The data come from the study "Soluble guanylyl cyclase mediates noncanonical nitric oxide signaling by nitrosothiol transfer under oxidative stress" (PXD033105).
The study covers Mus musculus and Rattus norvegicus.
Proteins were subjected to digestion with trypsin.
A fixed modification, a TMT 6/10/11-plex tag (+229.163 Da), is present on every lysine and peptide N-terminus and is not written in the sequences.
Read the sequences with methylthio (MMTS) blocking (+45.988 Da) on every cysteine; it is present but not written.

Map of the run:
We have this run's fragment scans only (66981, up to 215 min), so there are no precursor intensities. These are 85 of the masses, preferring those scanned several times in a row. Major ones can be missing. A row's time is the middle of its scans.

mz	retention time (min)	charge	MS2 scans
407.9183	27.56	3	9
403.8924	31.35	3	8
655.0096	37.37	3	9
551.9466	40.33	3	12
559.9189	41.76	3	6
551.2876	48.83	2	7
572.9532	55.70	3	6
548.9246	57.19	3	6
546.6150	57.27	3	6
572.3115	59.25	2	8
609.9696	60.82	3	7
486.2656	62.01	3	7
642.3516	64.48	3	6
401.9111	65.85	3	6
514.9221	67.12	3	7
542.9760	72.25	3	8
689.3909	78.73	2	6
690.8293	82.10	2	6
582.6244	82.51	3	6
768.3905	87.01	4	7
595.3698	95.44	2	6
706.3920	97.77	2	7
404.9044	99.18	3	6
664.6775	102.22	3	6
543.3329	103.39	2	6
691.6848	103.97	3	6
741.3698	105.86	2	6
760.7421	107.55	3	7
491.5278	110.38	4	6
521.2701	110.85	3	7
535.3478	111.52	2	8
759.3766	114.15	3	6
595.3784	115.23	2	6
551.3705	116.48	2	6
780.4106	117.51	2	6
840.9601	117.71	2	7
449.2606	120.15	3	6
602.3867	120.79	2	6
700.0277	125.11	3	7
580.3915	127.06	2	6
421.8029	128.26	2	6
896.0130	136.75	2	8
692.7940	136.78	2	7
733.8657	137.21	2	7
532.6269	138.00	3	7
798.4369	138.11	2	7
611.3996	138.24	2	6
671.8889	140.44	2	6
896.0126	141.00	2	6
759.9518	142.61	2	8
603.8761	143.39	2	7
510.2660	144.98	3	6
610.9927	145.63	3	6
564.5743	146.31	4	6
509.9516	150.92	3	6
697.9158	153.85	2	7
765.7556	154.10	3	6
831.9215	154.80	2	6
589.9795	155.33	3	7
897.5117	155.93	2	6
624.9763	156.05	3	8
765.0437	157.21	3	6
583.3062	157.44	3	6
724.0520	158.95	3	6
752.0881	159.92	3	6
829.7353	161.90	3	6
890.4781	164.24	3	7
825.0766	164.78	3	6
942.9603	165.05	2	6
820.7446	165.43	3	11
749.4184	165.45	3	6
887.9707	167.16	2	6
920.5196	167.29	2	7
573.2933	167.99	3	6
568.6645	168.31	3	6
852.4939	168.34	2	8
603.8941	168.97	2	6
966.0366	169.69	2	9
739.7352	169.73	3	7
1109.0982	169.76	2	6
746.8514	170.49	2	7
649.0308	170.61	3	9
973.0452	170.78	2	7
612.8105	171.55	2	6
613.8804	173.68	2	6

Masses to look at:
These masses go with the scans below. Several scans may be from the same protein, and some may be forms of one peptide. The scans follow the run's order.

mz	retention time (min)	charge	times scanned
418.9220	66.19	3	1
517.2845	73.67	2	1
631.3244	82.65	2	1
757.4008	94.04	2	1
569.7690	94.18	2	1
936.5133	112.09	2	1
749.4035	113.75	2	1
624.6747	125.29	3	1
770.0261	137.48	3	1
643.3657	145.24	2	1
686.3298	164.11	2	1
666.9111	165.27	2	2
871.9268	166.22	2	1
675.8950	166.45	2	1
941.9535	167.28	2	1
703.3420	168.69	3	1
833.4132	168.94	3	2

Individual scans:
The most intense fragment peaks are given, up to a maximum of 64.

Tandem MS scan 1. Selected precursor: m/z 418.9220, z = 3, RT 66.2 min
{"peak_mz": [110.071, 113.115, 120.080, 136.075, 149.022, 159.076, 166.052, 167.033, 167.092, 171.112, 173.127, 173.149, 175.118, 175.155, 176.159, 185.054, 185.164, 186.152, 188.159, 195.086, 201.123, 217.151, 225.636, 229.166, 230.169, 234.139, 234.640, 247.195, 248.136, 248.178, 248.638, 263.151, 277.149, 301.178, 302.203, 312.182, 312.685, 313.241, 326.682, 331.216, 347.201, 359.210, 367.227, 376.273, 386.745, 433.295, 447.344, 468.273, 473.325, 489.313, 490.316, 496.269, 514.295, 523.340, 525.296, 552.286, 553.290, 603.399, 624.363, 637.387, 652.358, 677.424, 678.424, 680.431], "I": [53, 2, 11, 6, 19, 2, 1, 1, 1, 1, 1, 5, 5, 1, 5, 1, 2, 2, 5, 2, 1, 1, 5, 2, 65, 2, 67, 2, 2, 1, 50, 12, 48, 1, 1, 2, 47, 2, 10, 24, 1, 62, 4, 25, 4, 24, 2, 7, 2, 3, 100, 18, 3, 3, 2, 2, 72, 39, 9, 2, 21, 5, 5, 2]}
Sequence: EHGVLGGK [99%]
From: Putative hydrolase DDAH2 (Ddah2, Q6MG60, Rattus norvegicus)
Assignments:
ion	m/z
imm H	110.071
int(HG-CO)	167.092
int(LG)	171.112
int(HG)	195.086
y2++	217.151
tag ion	230.169
b2++	248.638
b3++	277.149
y4++	302.203
b4++	326.682
a1+	331.216
b1+	359.210
y1+	376.273
y2+	433.295
a2+	468.273
y3+	490.316
b2+	496.269
a3+	525.296
b3+	553.290
y4+	603.399
a4+	624.363
b4+	652.358

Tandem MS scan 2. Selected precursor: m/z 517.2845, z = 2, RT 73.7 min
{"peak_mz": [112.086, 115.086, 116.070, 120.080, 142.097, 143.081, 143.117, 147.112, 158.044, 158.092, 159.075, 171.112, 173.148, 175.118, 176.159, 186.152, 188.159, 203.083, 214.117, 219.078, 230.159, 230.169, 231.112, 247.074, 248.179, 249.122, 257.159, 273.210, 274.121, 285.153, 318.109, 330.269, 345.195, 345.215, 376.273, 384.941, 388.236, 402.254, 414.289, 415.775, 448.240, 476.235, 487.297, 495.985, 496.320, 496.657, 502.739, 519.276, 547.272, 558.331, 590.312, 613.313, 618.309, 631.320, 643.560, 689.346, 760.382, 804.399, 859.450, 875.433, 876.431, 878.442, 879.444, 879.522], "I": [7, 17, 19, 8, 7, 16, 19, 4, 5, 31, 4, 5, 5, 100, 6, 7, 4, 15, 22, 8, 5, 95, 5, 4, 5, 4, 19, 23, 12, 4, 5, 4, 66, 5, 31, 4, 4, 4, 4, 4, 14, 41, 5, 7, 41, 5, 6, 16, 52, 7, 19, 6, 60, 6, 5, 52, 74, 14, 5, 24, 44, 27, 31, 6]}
Sequence: DMAAAAVR [99%]
From: RNA 3'-terminal phosphate cyclase (RtcA, Q9D7H3, Mus musculus)
Assignments:
ion	m/z
imm R-NH3	112.086
int(AA-CO)	115.086
int(AA)	143.081
int(AV-CO)	143.117
y1-NH3+	158.092
int(AV)	171.112
y1+	175.118
int(MA)	203.083
int(AAA)	214.117
tag ion	230.169
y2-NH3+	257.159
int(MAA)	274.121
int(AAAA)	285.153
b1+	345.195
a2+	448.240
b2+	476.235
y5+	487.297
a3+	519.276
b3+	547.272
y6+	558.331
a4+	590.312
b4+	618.309
b5+	689.346
b6+	760.382
b7+	859.450

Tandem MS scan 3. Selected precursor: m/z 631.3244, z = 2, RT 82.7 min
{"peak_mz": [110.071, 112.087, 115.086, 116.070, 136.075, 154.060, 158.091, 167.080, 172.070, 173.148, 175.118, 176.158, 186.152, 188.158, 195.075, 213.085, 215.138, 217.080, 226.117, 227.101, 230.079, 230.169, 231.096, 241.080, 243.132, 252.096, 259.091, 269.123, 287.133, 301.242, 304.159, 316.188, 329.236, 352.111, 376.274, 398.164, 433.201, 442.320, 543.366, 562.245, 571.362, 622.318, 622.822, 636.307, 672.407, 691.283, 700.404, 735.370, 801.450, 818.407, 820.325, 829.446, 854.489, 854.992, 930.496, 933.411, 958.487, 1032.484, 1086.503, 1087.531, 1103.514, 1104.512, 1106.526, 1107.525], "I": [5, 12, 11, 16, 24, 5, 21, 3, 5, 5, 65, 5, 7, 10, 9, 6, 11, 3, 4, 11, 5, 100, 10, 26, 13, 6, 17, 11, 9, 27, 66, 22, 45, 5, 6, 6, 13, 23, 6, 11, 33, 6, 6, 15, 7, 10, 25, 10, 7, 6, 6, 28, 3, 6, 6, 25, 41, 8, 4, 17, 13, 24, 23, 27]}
Sequence: IEDLEEER [90%]
From: Coiled-coil domain-containing protein 106 (Ccdc106, Q3ULM0, Mus musculus)
Assignments:
ion	m/z
imm R-NH3	112.087
y1-NH3+	158.091
y1+	175.118
tag ion	230.169
y2-NH3+	287.133
y2+	304.159
y3+	433.201
y4+	562.245
p-H2O++	622.318
p-H2O++ isotope	622.822
a4+	672.407
b4+	700.404
a5+	801.450
b5+	829.446
a6+	930.496
b6+	958.487
b7+	1087.531

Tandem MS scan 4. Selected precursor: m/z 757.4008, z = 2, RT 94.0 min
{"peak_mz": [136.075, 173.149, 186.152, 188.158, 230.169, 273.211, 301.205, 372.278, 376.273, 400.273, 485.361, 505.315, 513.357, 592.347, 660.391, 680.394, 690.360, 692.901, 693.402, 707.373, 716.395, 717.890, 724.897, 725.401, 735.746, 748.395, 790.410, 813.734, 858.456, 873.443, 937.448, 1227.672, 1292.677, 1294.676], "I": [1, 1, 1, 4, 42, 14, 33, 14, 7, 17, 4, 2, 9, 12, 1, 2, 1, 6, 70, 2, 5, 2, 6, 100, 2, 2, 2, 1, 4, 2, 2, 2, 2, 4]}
Sequence: AVLM(+15.99)M(+15.99)DSEK [99%]
From: E3 ubiquitin-protein ligase NEDD4 (Nedd4, Q62940, Rattus norvegicus)
Assignments:
ion	m/z
tag ion	230.169
a1+	273.211
b1+	301.205
a2+	372.278
y1+	376.273
b2+	400.273
a3+	485.361
y2+	505.315
b3+	513.357
y3+	592.347
b4+	660.391
y4+	707.373
p-CH4SO++	725.401
p-H2O++	748.395
y5-CH4SO+	790.410
b6-CH4SO+	858.456
y6-CH4SO+	937.448

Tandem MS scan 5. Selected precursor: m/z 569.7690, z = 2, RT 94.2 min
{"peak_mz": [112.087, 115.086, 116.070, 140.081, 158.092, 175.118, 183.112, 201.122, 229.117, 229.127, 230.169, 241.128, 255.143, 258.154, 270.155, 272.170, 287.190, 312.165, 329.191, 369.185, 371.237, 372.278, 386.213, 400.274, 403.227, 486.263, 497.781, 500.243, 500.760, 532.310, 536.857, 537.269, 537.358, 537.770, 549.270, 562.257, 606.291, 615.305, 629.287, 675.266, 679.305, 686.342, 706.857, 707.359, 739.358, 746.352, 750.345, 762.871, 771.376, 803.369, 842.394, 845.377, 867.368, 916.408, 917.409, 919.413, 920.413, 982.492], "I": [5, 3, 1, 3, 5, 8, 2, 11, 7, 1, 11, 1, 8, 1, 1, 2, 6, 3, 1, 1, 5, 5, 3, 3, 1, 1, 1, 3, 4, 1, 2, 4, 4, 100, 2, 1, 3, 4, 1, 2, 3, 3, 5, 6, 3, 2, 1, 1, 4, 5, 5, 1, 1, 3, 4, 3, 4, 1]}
Sequence: GLCGM(+15.99)GGPR [99%]
From: Putative hydrolase DDAH2 (Ddah2, Q6MG60, Rattus norvegicus)
Assignments:
ion	m/z
imm R-NH3	112.087
y1-NH3+	158.092
y1+	175.118
tag ion	230.169
y2-NH3+	255.143
y2+	272.170
b1+	287.190
y3-NH3+	312.165
y3+	329.191
y4-NH3+	369.185
a2+	372.278
y4+	386.213
b2+	400.274
p-CH4SO++	537.770
b3+	549.270
b4+	606.291
y7-CH4SO+	675.266
b6-CH4SO+	746.352
b7-CH4SO+	803.369
b7+	867.368

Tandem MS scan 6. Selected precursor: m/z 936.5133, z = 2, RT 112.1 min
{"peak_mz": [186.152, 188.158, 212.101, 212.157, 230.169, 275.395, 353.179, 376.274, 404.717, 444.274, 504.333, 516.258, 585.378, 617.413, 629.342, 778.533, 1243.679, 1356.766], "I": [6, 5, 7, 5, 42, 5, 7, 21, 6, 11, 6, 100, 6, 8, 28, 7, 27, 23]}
Sequence: GGGDLPNSQEALQK [90%]
From: Putative hydrolase DDAH2 (Ddah2, Q6MG60, Rattus norvegicus)
Assignments:
ion	m/z
int(PN)	212.101
tag ion	230.169
y1+	376.274
y2+	504.333
b4+	516.258
y3+	617.413
b5+	629.342
y9+	1243.679
y10+	1356.766

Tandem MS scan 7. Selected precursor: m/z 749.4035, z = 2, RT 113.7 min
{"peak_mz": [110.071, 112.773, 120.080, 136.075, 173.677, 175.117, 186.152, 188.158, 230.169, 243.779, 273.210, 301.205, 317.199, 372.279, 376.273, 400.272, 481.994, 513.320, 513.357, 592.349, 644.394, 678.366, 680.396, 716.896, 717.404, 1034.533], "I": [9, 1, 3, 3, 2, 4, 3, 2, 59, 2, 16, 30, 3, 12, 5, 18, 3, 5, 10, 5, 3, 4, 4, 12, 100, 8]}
Compared with scan 4, the neutral mass is about 15.99 Da lighter. Recurring here: scan 4's b1+, b2+, b3+, y1+ and y3+. Shifted by that mass: scan 4's b4+ to 644.394.
Sequence: AVLMM(+15.99)DSEK [95%]
From: E3 ubiquitin-protein ligase NEDD4 (Nedd4, Q62940, Rattus norvegicus)
Assignments:
ion	m/z
tag ion	230.169
a1+	273.210
b1+	301.205
a2+	372.279
y1+	376.273
b2+	400.272
b3+	513.357
y3+	592.349
b4+	644.394
p-CH4SO++	717.404
y7-CH4SO+	1034.533

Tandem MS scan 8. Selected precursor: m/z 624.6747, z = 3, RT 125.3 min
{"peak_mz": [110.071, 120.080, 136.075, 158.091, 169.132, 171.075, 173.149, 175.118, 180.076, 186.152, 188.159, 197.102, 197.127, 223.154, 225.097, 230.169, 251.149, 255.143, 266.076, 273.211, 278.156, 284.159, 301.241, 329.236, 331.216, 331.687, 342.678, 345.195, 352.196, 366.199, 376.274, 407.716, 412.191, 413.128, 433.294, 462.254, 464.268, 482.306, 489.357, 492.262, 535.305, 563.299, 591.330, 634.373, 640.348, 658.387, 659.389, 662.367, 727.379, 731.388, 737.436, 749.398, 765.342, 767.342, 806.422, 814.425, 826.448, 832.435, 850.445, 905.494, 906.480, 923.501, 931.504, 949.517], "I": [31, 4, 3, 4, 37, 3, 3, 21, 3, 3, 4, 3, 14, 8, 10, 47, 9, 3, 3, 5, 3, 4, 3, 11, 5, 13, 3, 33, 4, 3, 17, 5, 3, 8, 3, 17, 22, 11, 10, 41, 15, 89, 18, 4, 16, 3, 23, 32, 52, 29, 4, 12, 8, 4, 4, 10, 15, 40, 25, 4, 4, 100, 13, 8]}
Sequence: DFAVSTVPVSGASHLR [99%]
From: Putative hydrolase DDAH2 (Ddah2, Q6MG60, Rattus norvegicus)
Assignments:
ion	m/z
imm H	110.071
imm F	120.080
y1-NH3+	158.091
int(VP-CO)	169.132
y1+	175.118
int(SH-CO)	197.102
int(VP)	197.127
int(HL-CO)	223.154
int(SH)	225.097
tag ion	230.169
int(HL)	251.149
int(PVS)	284.159
b1+	345.195
y9++	462.254
a2+	464.268
b2+	492.262
a3+	535.305
b3+	563.299
a4+	634.373
y6+	640.348
b4+	662.367
y7+	727.379
b5-H2O+	731.388
b5+	749.398
y8+	826.448
b6-H2O+	832.435
b6+	850.445
y9-H2O+	905.494
y9-NH3+	906.480
y9+	923.501
b7-H2O+	931.504
b7+	949.517

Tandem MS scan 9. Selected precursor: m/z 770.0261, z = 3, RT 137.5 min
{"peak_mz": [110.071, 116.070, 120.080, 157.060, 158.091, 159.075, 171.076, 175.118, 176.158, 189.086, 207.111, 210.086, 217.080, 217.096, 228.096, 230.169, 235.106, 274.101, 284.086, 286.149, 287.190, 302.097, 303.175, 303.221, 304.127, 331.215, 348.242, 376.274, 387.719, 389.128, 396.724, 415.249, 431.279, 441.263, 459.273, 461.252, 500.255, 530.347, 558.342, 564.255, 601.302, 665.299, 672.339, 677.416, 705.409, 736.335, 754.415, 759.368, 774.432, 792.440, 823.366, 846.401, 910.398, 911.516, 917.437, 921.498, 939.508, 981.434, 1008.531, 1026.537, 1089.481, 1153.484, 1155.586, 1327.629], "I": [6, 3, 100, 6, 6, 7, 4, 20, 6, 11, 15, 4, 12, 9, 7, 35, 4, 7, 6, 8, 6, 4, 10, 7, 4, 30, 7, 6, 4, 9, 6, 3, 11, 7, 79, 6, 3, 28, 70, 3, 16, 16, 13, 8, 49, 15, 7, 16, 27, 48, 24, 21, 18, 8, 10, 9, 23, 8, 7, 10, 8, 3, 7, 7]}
Sequence: TQVFSFSEGDASSATNM(+15.99)QR [99%]
From: FAST kinase domain-containing protein 2, mitochondrial (Fastkd2, Q5M7V7, Rattus norvegicus)
Assignments:
ion	m/z
imm F	120.080
y1-NH3+	158.091
int(AS)	159.075
y1+	175.118
int(SE-CO)	189.086
int(FS-CO)	207.111
int(SE)	217.080
y3-NH3++	217.096
tag ion	230.169
int(FS)	235.106
int(SEG)	274.101
int(EGD-H2O)	284.086
y2-NH3+	286.149
int(EGD)	302.097
y2+	303.175
a1+	303.221
b1+	331.215
int(SEGD)	389.128
a2+	431.279
b2-H2O+	441.263
b2+	459.273
y4-CH4SO+	500.255
a3+	530.347
b3+	558.342
y4+	564.255
y5-CH4SO+	601.302
y5+	665.299
y6-CH4SO+	672.339
a4+	677.416
b4+	705.409
y6+	736.335
y7-CH4SO+	759.368
b5-H2O+	774.432
b5+	792.440
y7+	823.366
y8-CH4SO+	846.401
y8+	910.398
a6+	911.516
y9-CH4SO+	917.437
b6-H2O+	921.498
b6+	939.508
y9+	981.434
b7-H2O+	1008.531
b7+	1026.537
y11-CH4SO+	1089.481
y11+	1153.484
b8+	1155.586
b10+	1327.629

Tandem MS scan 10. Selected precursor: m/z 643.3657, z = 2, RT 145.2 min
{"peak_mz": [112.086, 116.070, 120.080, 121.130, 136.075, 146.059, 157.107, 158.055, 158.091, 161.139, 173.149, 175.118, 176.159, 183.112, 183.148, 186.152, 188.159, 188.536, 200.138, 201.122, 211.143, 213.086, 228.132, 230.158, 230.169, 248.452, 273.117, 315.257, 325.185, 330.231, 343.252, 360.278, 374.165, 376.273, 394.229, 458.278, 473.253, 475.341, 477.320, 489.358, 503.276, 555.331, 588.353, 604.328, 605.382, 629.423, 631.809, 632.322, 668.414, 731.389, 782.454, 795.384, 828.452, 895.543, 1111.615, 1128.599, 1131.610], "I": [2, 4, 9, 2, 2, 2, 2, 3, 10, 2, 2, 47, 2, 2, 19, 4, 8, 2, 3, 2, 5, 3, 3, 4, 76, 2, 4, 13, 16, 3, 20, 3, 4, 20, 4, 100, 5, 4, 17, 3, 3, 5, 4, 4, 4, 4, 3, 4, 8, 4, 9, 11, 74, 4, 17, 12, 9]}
Sequence: LDPINLTDR [99%]
From: RNA 3'-terminal phosphate cyclase (RtcA, Q9D7H3, Mus musculus)
Assignments:
ion	m/z
imm R-NH3	112.086
y1-H2O+	157.107
y1-NH3+	158.091
y1+	175.118
int(PI-CO)	183.148
int(IN-CO)	200.138
int(PI)	211.143
int(DP)	213.086
int(IN)	228.132
tag ion	230.169
y2-NH3+	273.117
a1+	315.257
int(PIN)	325.185
b1+	343.252
y3-NH3+	374.165
b2+	458.278
b3+	555.331
b4+	668.414
b5+	782.454
y7+	828.452
b6+	895.543
b8+	1111.615

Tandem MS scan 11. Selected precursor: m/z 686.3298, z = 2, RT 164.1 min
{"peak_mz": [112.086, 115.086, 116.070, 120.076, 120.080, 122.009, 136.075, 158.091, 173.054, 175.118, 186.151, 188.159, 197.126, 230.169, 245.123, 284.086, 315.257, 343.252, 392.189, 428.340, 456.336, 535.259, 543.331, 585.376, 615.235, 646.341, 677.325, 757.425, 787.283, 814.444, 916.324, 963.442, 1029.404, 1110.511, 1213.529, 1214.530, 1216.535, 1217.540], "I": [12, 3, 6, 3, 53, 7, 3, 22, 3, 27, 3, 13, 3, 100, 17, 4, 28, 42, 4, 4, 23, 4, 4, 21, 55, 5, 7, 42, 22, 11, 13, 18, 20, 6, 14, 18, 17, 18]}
Sequence: LLEGDGCFSR [99%]
From: FAST kinase domain-containing protein 2, mitochondrial (Fastkd2, Q5M7V7, Rattus norvegicus)
Assignments:
ion	m/z
imm R-NH3	112.086
imm F	120.080
y1-NH3+	158.091
int(GD)	173.054
y1+	175.118
tag ion	230.169
y2-NH3+	245.123
a1+	315.257
b1+	343.252
y3-NH3+	392.189
a2+	428.340
b2+	456.336
b3+	585.376
y5+	615.235
p-H2O++	677.325
b5+	757.425
y7+	787.283
b6+	814.444
y8+	916.324
b7+	963.442
y9+	1029.404
b8+	1110.511

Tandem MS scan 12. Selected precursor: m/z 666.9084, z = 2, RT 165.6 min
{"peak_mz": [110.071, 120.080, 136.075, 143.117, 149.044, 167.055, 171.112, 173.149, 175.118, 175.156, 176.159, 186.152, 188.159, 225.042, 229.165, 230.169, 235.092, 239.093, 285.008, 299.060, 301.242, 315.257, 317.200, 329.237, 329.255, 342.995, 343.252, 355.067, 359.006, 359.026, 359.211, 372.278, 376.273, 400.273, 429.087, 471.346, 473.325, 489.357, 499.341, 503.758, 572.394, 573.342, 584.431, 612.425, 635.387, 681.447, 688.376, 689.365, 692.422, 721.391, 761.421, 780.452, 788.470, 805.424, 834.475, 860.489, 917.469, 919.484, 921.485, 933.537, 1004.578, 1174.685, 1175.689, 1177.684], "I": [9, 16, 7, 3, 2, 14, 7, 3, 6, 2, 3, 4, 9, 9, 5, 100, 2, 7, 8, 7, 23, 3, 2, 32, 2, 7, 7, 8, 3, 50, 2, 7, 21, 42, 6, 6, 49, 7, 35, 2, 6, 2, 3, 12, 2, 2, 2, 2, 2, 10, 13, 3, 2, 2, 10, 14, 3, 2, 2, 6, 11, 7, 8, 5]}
Sequence: VAVLCVPK [99%]
From: FAST kinase domain-containing protein 2, mitochondrial (Fastkd2, Q5M7V7, Rattus norvegicus)
Assignments:
ion	m/z
int(AV-CO)	143.117
int(AV)	171.112
tag ion	230.169
a1+	301.242
b1+	329.237
a2+	372.278
y1+	376.273
b2+	400.273
a3+	471.346
y2+	473.325
b3+	499.341
y3+	572.394
a4+	584.431
b4+	612.425
y4+	721.391
b5+	761.421
y5+	834.475
b6+	860.489
y6+	933.537
y7+	1004.578

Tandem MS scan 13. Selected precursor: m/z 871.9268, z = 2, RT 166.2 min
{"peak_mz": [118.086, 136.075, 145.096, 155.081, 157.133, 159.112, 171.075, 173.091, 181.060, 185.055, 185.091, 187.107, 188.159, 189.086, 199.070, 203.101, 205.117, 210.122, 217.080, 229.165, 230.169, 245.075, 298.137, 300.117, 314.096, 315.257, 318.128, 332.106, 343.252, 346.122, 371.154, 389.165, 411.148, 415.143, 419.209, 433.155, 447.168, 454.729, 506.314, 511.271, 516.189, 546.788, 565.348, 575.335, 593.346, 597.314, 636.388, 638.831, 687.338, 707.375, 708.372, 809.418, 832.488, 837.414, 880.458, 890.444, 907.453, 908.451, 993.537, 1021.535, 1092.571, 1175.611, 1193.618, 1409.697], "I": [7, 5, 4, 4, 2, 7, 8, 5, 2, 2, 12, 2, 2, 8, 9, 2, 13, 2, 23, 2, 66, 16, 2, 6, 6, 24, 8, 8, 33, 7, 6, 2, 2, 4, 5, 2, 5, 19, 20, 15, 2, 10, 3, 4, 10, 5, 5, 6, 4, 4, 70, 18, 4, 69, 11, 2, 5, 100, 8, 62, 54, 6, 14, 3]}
Sequence: IYSDEALATTDESV [99%]
From: FAST kinase domain-containing protein 2, mitochondrial (Fastkd2, Q5M7V7, Rattus norvegicus)
Assignments:
ion	m/z
y1+	118.086
imm Y	136.075
int(AT-CO)	145.096
int(AT-H2O)	155.081
int(AT)	173.091
int(TT-H2O)	185.091
y2-H2O+	187.107
int(TD-CO)	189.086
int(TD-H2O)	199.070
int(TT)	203.101
y2+	205.117
int(TD)	217.080
tag ion	230.169
int(DE)	245.075
int(TTD-H2O)	300.117
int(SDE-H2O)	314.096
a1+	315.257
int(TTD)	318.128
int(SDE)	332.106
b1+	343.252
int(TDE)	346.122
int(ATTD)	389.165
int(TDES)	433.155
int(TTDE)	447.168
b2+	506.314
a3+	565.348
b3-H2O+	575.335
b3+	593.346
b4+	708.372
a5+	809.418
b5+	837.414
a6+	880.458
b6-H2O+	890.444
b6+	908.451
a7+	993.537
b7+	1021.535
b8+	1092.571
b9-H2O+	1175.611
b9+	1193.618
b11+	1409.697

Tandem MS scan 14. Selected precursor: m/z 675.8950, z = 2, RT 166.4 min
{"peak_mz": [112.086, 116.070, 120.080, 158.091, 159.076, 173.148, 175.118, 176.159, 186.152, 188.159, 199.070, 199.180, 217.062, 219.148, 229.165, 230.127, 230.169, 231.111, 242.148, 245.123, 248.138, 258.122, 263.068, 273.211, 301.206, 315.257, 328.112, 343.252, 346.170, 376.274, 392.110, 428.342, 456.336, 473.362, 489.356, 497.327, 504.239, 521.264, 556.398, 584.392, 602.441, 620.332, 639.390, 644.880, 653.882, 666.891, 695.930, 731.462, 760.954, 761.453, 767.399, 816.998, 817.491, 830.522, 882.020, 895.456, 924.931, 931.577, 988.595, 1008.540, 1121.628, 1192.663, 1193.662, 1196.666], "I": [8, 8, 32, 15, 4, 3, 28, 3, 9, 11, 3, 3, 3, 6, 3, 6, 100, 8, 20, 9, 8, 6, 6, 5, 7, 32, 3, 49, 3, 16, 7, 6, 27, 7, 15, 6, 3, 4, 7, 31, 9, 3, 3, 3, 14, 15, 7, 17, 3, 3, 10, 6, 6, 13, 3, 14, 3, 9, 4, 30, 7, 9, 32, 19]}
Sequence: LLQFVTGTSR [95%]
From: E3 ubiquitin-protein ligase NEDD4 (Nedd4, Q62940, Rattus norvegicus) (or a close relative)
Assignments:
ion	m/z
imm R-NH3	112.086
imm F	120.080
y1-NH3+	158.091
int(TG)	159.076
y1+	175.118
tag ion	230.169
int(LQ)	242.148
y2-NH3+	245.123
a1+	315.257
b1+	343.252
y3-NH3+	346.170
a2+	428.342
b2+	456.336
y5-NH3+	504.239
y5+	521.264
a3+	556.398
b3+	584.392
y6+	620.332
p-H2O++	666.891
b4+	731.462
y7+	767.399
b5+	830.522
y8+	895.456
b6+	931.577
b7+	988.595
y9+	1008.540

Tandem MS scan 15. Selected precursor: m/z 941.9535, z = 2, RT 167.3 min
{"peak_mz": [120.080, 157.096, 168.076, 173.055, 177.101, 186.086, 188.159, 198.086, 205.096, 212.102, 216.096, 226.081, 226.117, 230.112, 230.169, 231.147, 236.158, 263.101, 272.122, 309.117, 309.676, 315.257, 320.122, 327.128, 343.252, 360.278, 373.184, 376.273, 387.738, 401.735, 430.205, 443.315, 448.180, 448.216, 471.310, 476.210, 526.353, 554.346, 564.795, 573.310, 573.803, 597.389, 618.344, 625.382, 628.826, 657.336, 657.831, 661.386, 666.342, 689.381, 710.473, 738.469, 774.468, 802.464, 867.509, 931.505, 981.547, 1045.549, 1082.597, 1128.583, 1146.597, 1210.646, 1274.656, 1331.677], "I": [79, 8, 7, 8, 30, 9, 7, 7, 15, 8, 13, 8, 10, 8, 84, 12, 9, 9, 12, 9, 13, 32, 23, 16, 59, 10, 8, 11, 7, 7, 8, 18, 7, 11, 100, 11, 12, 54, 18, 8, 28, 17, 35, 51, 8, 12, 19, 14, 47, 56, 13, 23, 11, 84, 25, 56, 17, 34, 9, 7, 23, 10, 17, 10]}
Sequence: LQM(+15.99)AIENTQGFDGVD [99%]
From: E3 ubiquitin-protein ligase NEDD4 (Nedd4, Q62940, Rattus norvegicus)
Assignments:
ion	m/z
imm F	120.080
int(GV)	157.096
int(DG)	173.055
int(GF-CO)	177.101
int(QG)	186.086
int(NT-H2O)	198.086
int(GF)	205.096
int(TQ-H2O)	212.102
int(NT)	216.096
int(TQ)	230.112
tag ion	230.169
int(FD)	263.101
y3-H2O+	272.122
a1+	315.257
int(GFD)	320.122
b1+	343.252
a2+	443.315
int(QGFD)	448.180
b2+	471.310
b3-CH4SO+	554.346
b3+	618.344
b4-CH4SO+	625.382
a4+	661.386
b4+	689.381
b5-CH4SO+	738.469
a5+	774.468
b5+	802.464
b6-CH4SO+	867.509
b6+	931.505
b7-CH4SO+	981.547
b7+	1045.549
b8-CH4SO+	1082.597
b8-H2O+	1128.583
b8+	1146.597
b9+	1274.656
b10+	1331.677

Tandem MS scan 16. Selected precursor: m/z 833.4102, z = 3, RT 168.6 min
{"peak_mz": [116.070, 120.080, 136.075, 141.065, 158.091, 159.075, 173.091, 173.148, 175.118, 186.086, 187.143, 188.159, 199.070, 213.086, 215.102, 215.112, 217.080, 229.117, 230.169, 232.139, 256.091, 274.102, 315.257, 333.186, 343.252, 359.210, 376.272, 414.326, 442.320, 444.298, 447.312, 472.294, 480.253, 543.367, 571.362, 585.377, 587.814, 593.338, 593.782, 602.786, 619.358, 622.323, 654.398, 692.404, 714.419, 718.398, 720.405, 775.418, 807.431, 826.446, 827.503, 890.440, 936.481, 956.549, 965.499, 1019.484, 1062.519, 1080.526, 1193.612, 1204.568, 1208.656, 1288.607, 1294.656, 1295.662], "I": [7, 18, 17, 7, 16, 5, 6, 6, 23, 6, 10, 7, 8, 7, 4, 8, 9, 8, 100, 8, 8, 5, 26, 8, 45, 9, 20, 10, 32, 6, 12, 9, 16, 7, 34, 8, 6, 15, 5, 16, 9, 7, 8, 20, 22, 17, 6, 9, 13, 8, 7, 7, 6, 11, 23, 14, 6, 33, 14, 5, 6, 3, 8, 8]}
Sequence: IVEM(+15.99)GDENATLDGTDVLFTGR [99%]
From: Putative hydrolase DDAH2 (Ddah2, Q6MG60, Rattus norvegicus)
Assignments:
ion	m/z
imm F	120.080
int(GT-H2O)	141.065
y1-NH3+	158.091
int(GT)	159.075
int(AT)	173.091
y1+	175.118
int(NA)	186.086
int(TD-H2O)	199.070
int(DV)	215.102
y2-NH3+	215.112
int(TD)	217.080
int(VE)	229.117
tag ion	230.169
y2+	232.139
int(DGT-H2O)	256.091
int(DGT)	274.102
a1+	315.257
y3+	333.186
b1+	343.252
a2+	414.326
b2+	442.320
y4+	480.253
a3+	543.367
b3+	571.362
y5+	593.338
b4-CH4SO+	654.398
y6+	692.404
b4+	718.398
b5+	775.418
y7+	807.431
b6-CH4SO+	826.446
b6+	890.440
y9+	965.499
b7+	1019.484
y10-H2O+	1062.519
y10+	1080.526
y11+	1193.612
b9+	1204.568
y12+	1294.656
y12+ isotope	1295.662

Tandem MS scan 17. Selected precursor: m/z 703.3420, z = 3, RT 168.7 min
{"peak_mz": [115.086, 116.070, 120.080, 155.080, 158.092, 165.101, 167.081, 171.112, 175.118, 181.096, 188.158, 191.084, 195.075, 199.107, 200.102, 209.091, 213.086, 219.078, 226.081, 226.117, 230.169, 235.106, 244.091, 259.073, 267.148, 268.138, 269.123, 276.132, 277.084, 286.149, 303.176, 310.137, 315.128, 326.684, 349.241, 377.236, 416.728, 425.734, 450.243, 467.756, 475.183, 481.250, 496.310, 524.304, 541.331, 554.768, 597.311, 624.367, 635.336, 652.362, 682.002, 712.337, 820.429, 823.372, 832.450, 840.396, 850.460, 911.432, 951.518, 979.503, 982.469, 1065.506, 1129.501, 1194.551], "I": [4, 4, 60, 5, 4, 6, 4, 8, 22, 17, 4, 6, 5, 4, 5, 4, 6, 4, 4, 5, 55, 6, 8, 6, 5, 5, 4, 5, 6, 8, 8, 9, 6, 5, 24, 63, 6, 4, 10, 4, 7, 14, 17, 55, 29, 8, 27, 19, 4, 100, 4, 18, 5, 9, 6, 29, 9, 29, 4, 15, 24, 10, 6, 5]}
Sequence: FFQPTEM(+15.99)AAQDFFQR [99%]
From: AP-2 complex subunit alpha-1 (Ap2a1, P17426, Mus musculus)
Assignments:
ion	m/z
imm F	120.080
y1-NH3+	158.092
int(PT-CO)	171.112
y1+	175.118
int(PT-H2O)	181.096
int(M(+15.99)A-CO)	191.084
int(PT)	199.107
int(AQ)	200.102
int(M(+15.99)A)	219.078
int(QP)	226.117
tag ion	230.169
int(QD)	244.091
int(EM(+15.99)-H2O)	259.073
int(FQ)	276.132
int(EM(+15.99))	277.084
y2-NH3+	286.149
y2+	303.176
int(AQD)	315.128
a1+	349.241
b1+	377.236
y3+	450.243
int(PTEM(+15.99))	475.183
a2+	496.310
b2+	524.304
y4+	597.311
a3+	624.367
b3-NH3+	635.336
b3+	652.362
p-CH4SO+++	682.002
y5+	712.337
y6-NH3+	823.372
b5-H2O+	832.450
y6+	840.396
b5+	850.460
y7+	911.432
b6+	979.503
y8+	982.469
y9-CH4SO+	1065.506
y9+	1129.501
y10-CH4SO+	1194.551

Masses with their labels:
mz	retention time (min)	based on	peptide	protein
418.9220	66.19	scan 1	EHGVLGGK	Ddah2
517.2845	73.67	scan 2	DMAAAAVR	RtcA
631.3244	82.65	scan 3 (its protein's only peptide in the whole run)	IEDLEEER	Ccdc106 (rests on one peptide)
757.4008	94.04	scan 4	AVLM(+15.99)M(+15.99)DSEK	Nedd4
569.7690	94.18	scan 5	GLCGM(+15.99)GGPR	Ddah2
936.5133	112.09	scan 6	GGGDLPNSQEALQK	Ddah2
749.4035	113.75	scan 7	AVLMM(+15.99)DSEK	Nedd4
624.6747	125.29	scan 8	DFAVSTVPVSGASHLR	Ddah2
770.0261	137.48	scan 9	TQVFSFSEGDASSATNM(+15.99)QR	Fastkd2
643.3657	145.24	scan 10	LDPINLTDR	RtcA
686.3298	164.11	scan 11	LLEGDGCFSR	Fastkd2
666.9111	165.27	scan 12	VAVLCVPK	Fastkd2
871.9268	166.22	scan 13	IYSDEALATTDESV	Fastkd2
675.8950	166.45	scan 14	LLQFVTGTSR	Nedd4 (or a close relative)
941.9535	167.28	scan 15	LQM(+15.99)AIENTQGFDGVD	Nedd4
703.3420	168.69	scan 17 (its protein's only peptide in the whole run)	FFQPTEM(+15.99)AAQDFFQR	Ap2a1 (rests on one peptide)
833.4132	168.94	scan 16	IVEM(+15.99)GDENATLDGTDVLFTGR	Ddah2

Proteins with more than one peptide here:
- Scans 1, 5, 6, 8 and 16: 5 peptides of Putative hydrolase DDAH2 (Ddah2, Q6MG60, Rattus norvegicus). These scans cover residues 44-51, 114-134, 158-182 and 238-251 of its 285 residues.
- Scans 2 and 10: 2 peptides of RNA 3'-terminal phosphate cyclase (RtcA, Q9D7H3, Mus musculus). These scans cover residues 178-186 and 209-216 of its 366 residues.
- Scans 4, 7, 14 and 15: 3 peptides of E3 ubiquitin-protein ligase NEDD4 (Nedd4, Q62940, Rattus norvegicus). These scans cover residues 798-806, 810-819 and 873-887 of its 887 residues. 1 of the peptides could also come from a close relative.
- Scans 9, 11, 12 and 13: 4 peptides of FAST kinase domain-containing protein 2, mitochondrial (Fastkd2, Q5M7V7, Rattus norvegicus). These scans cover residues 558-567, 588-614 and 666-679 of its 679 residues.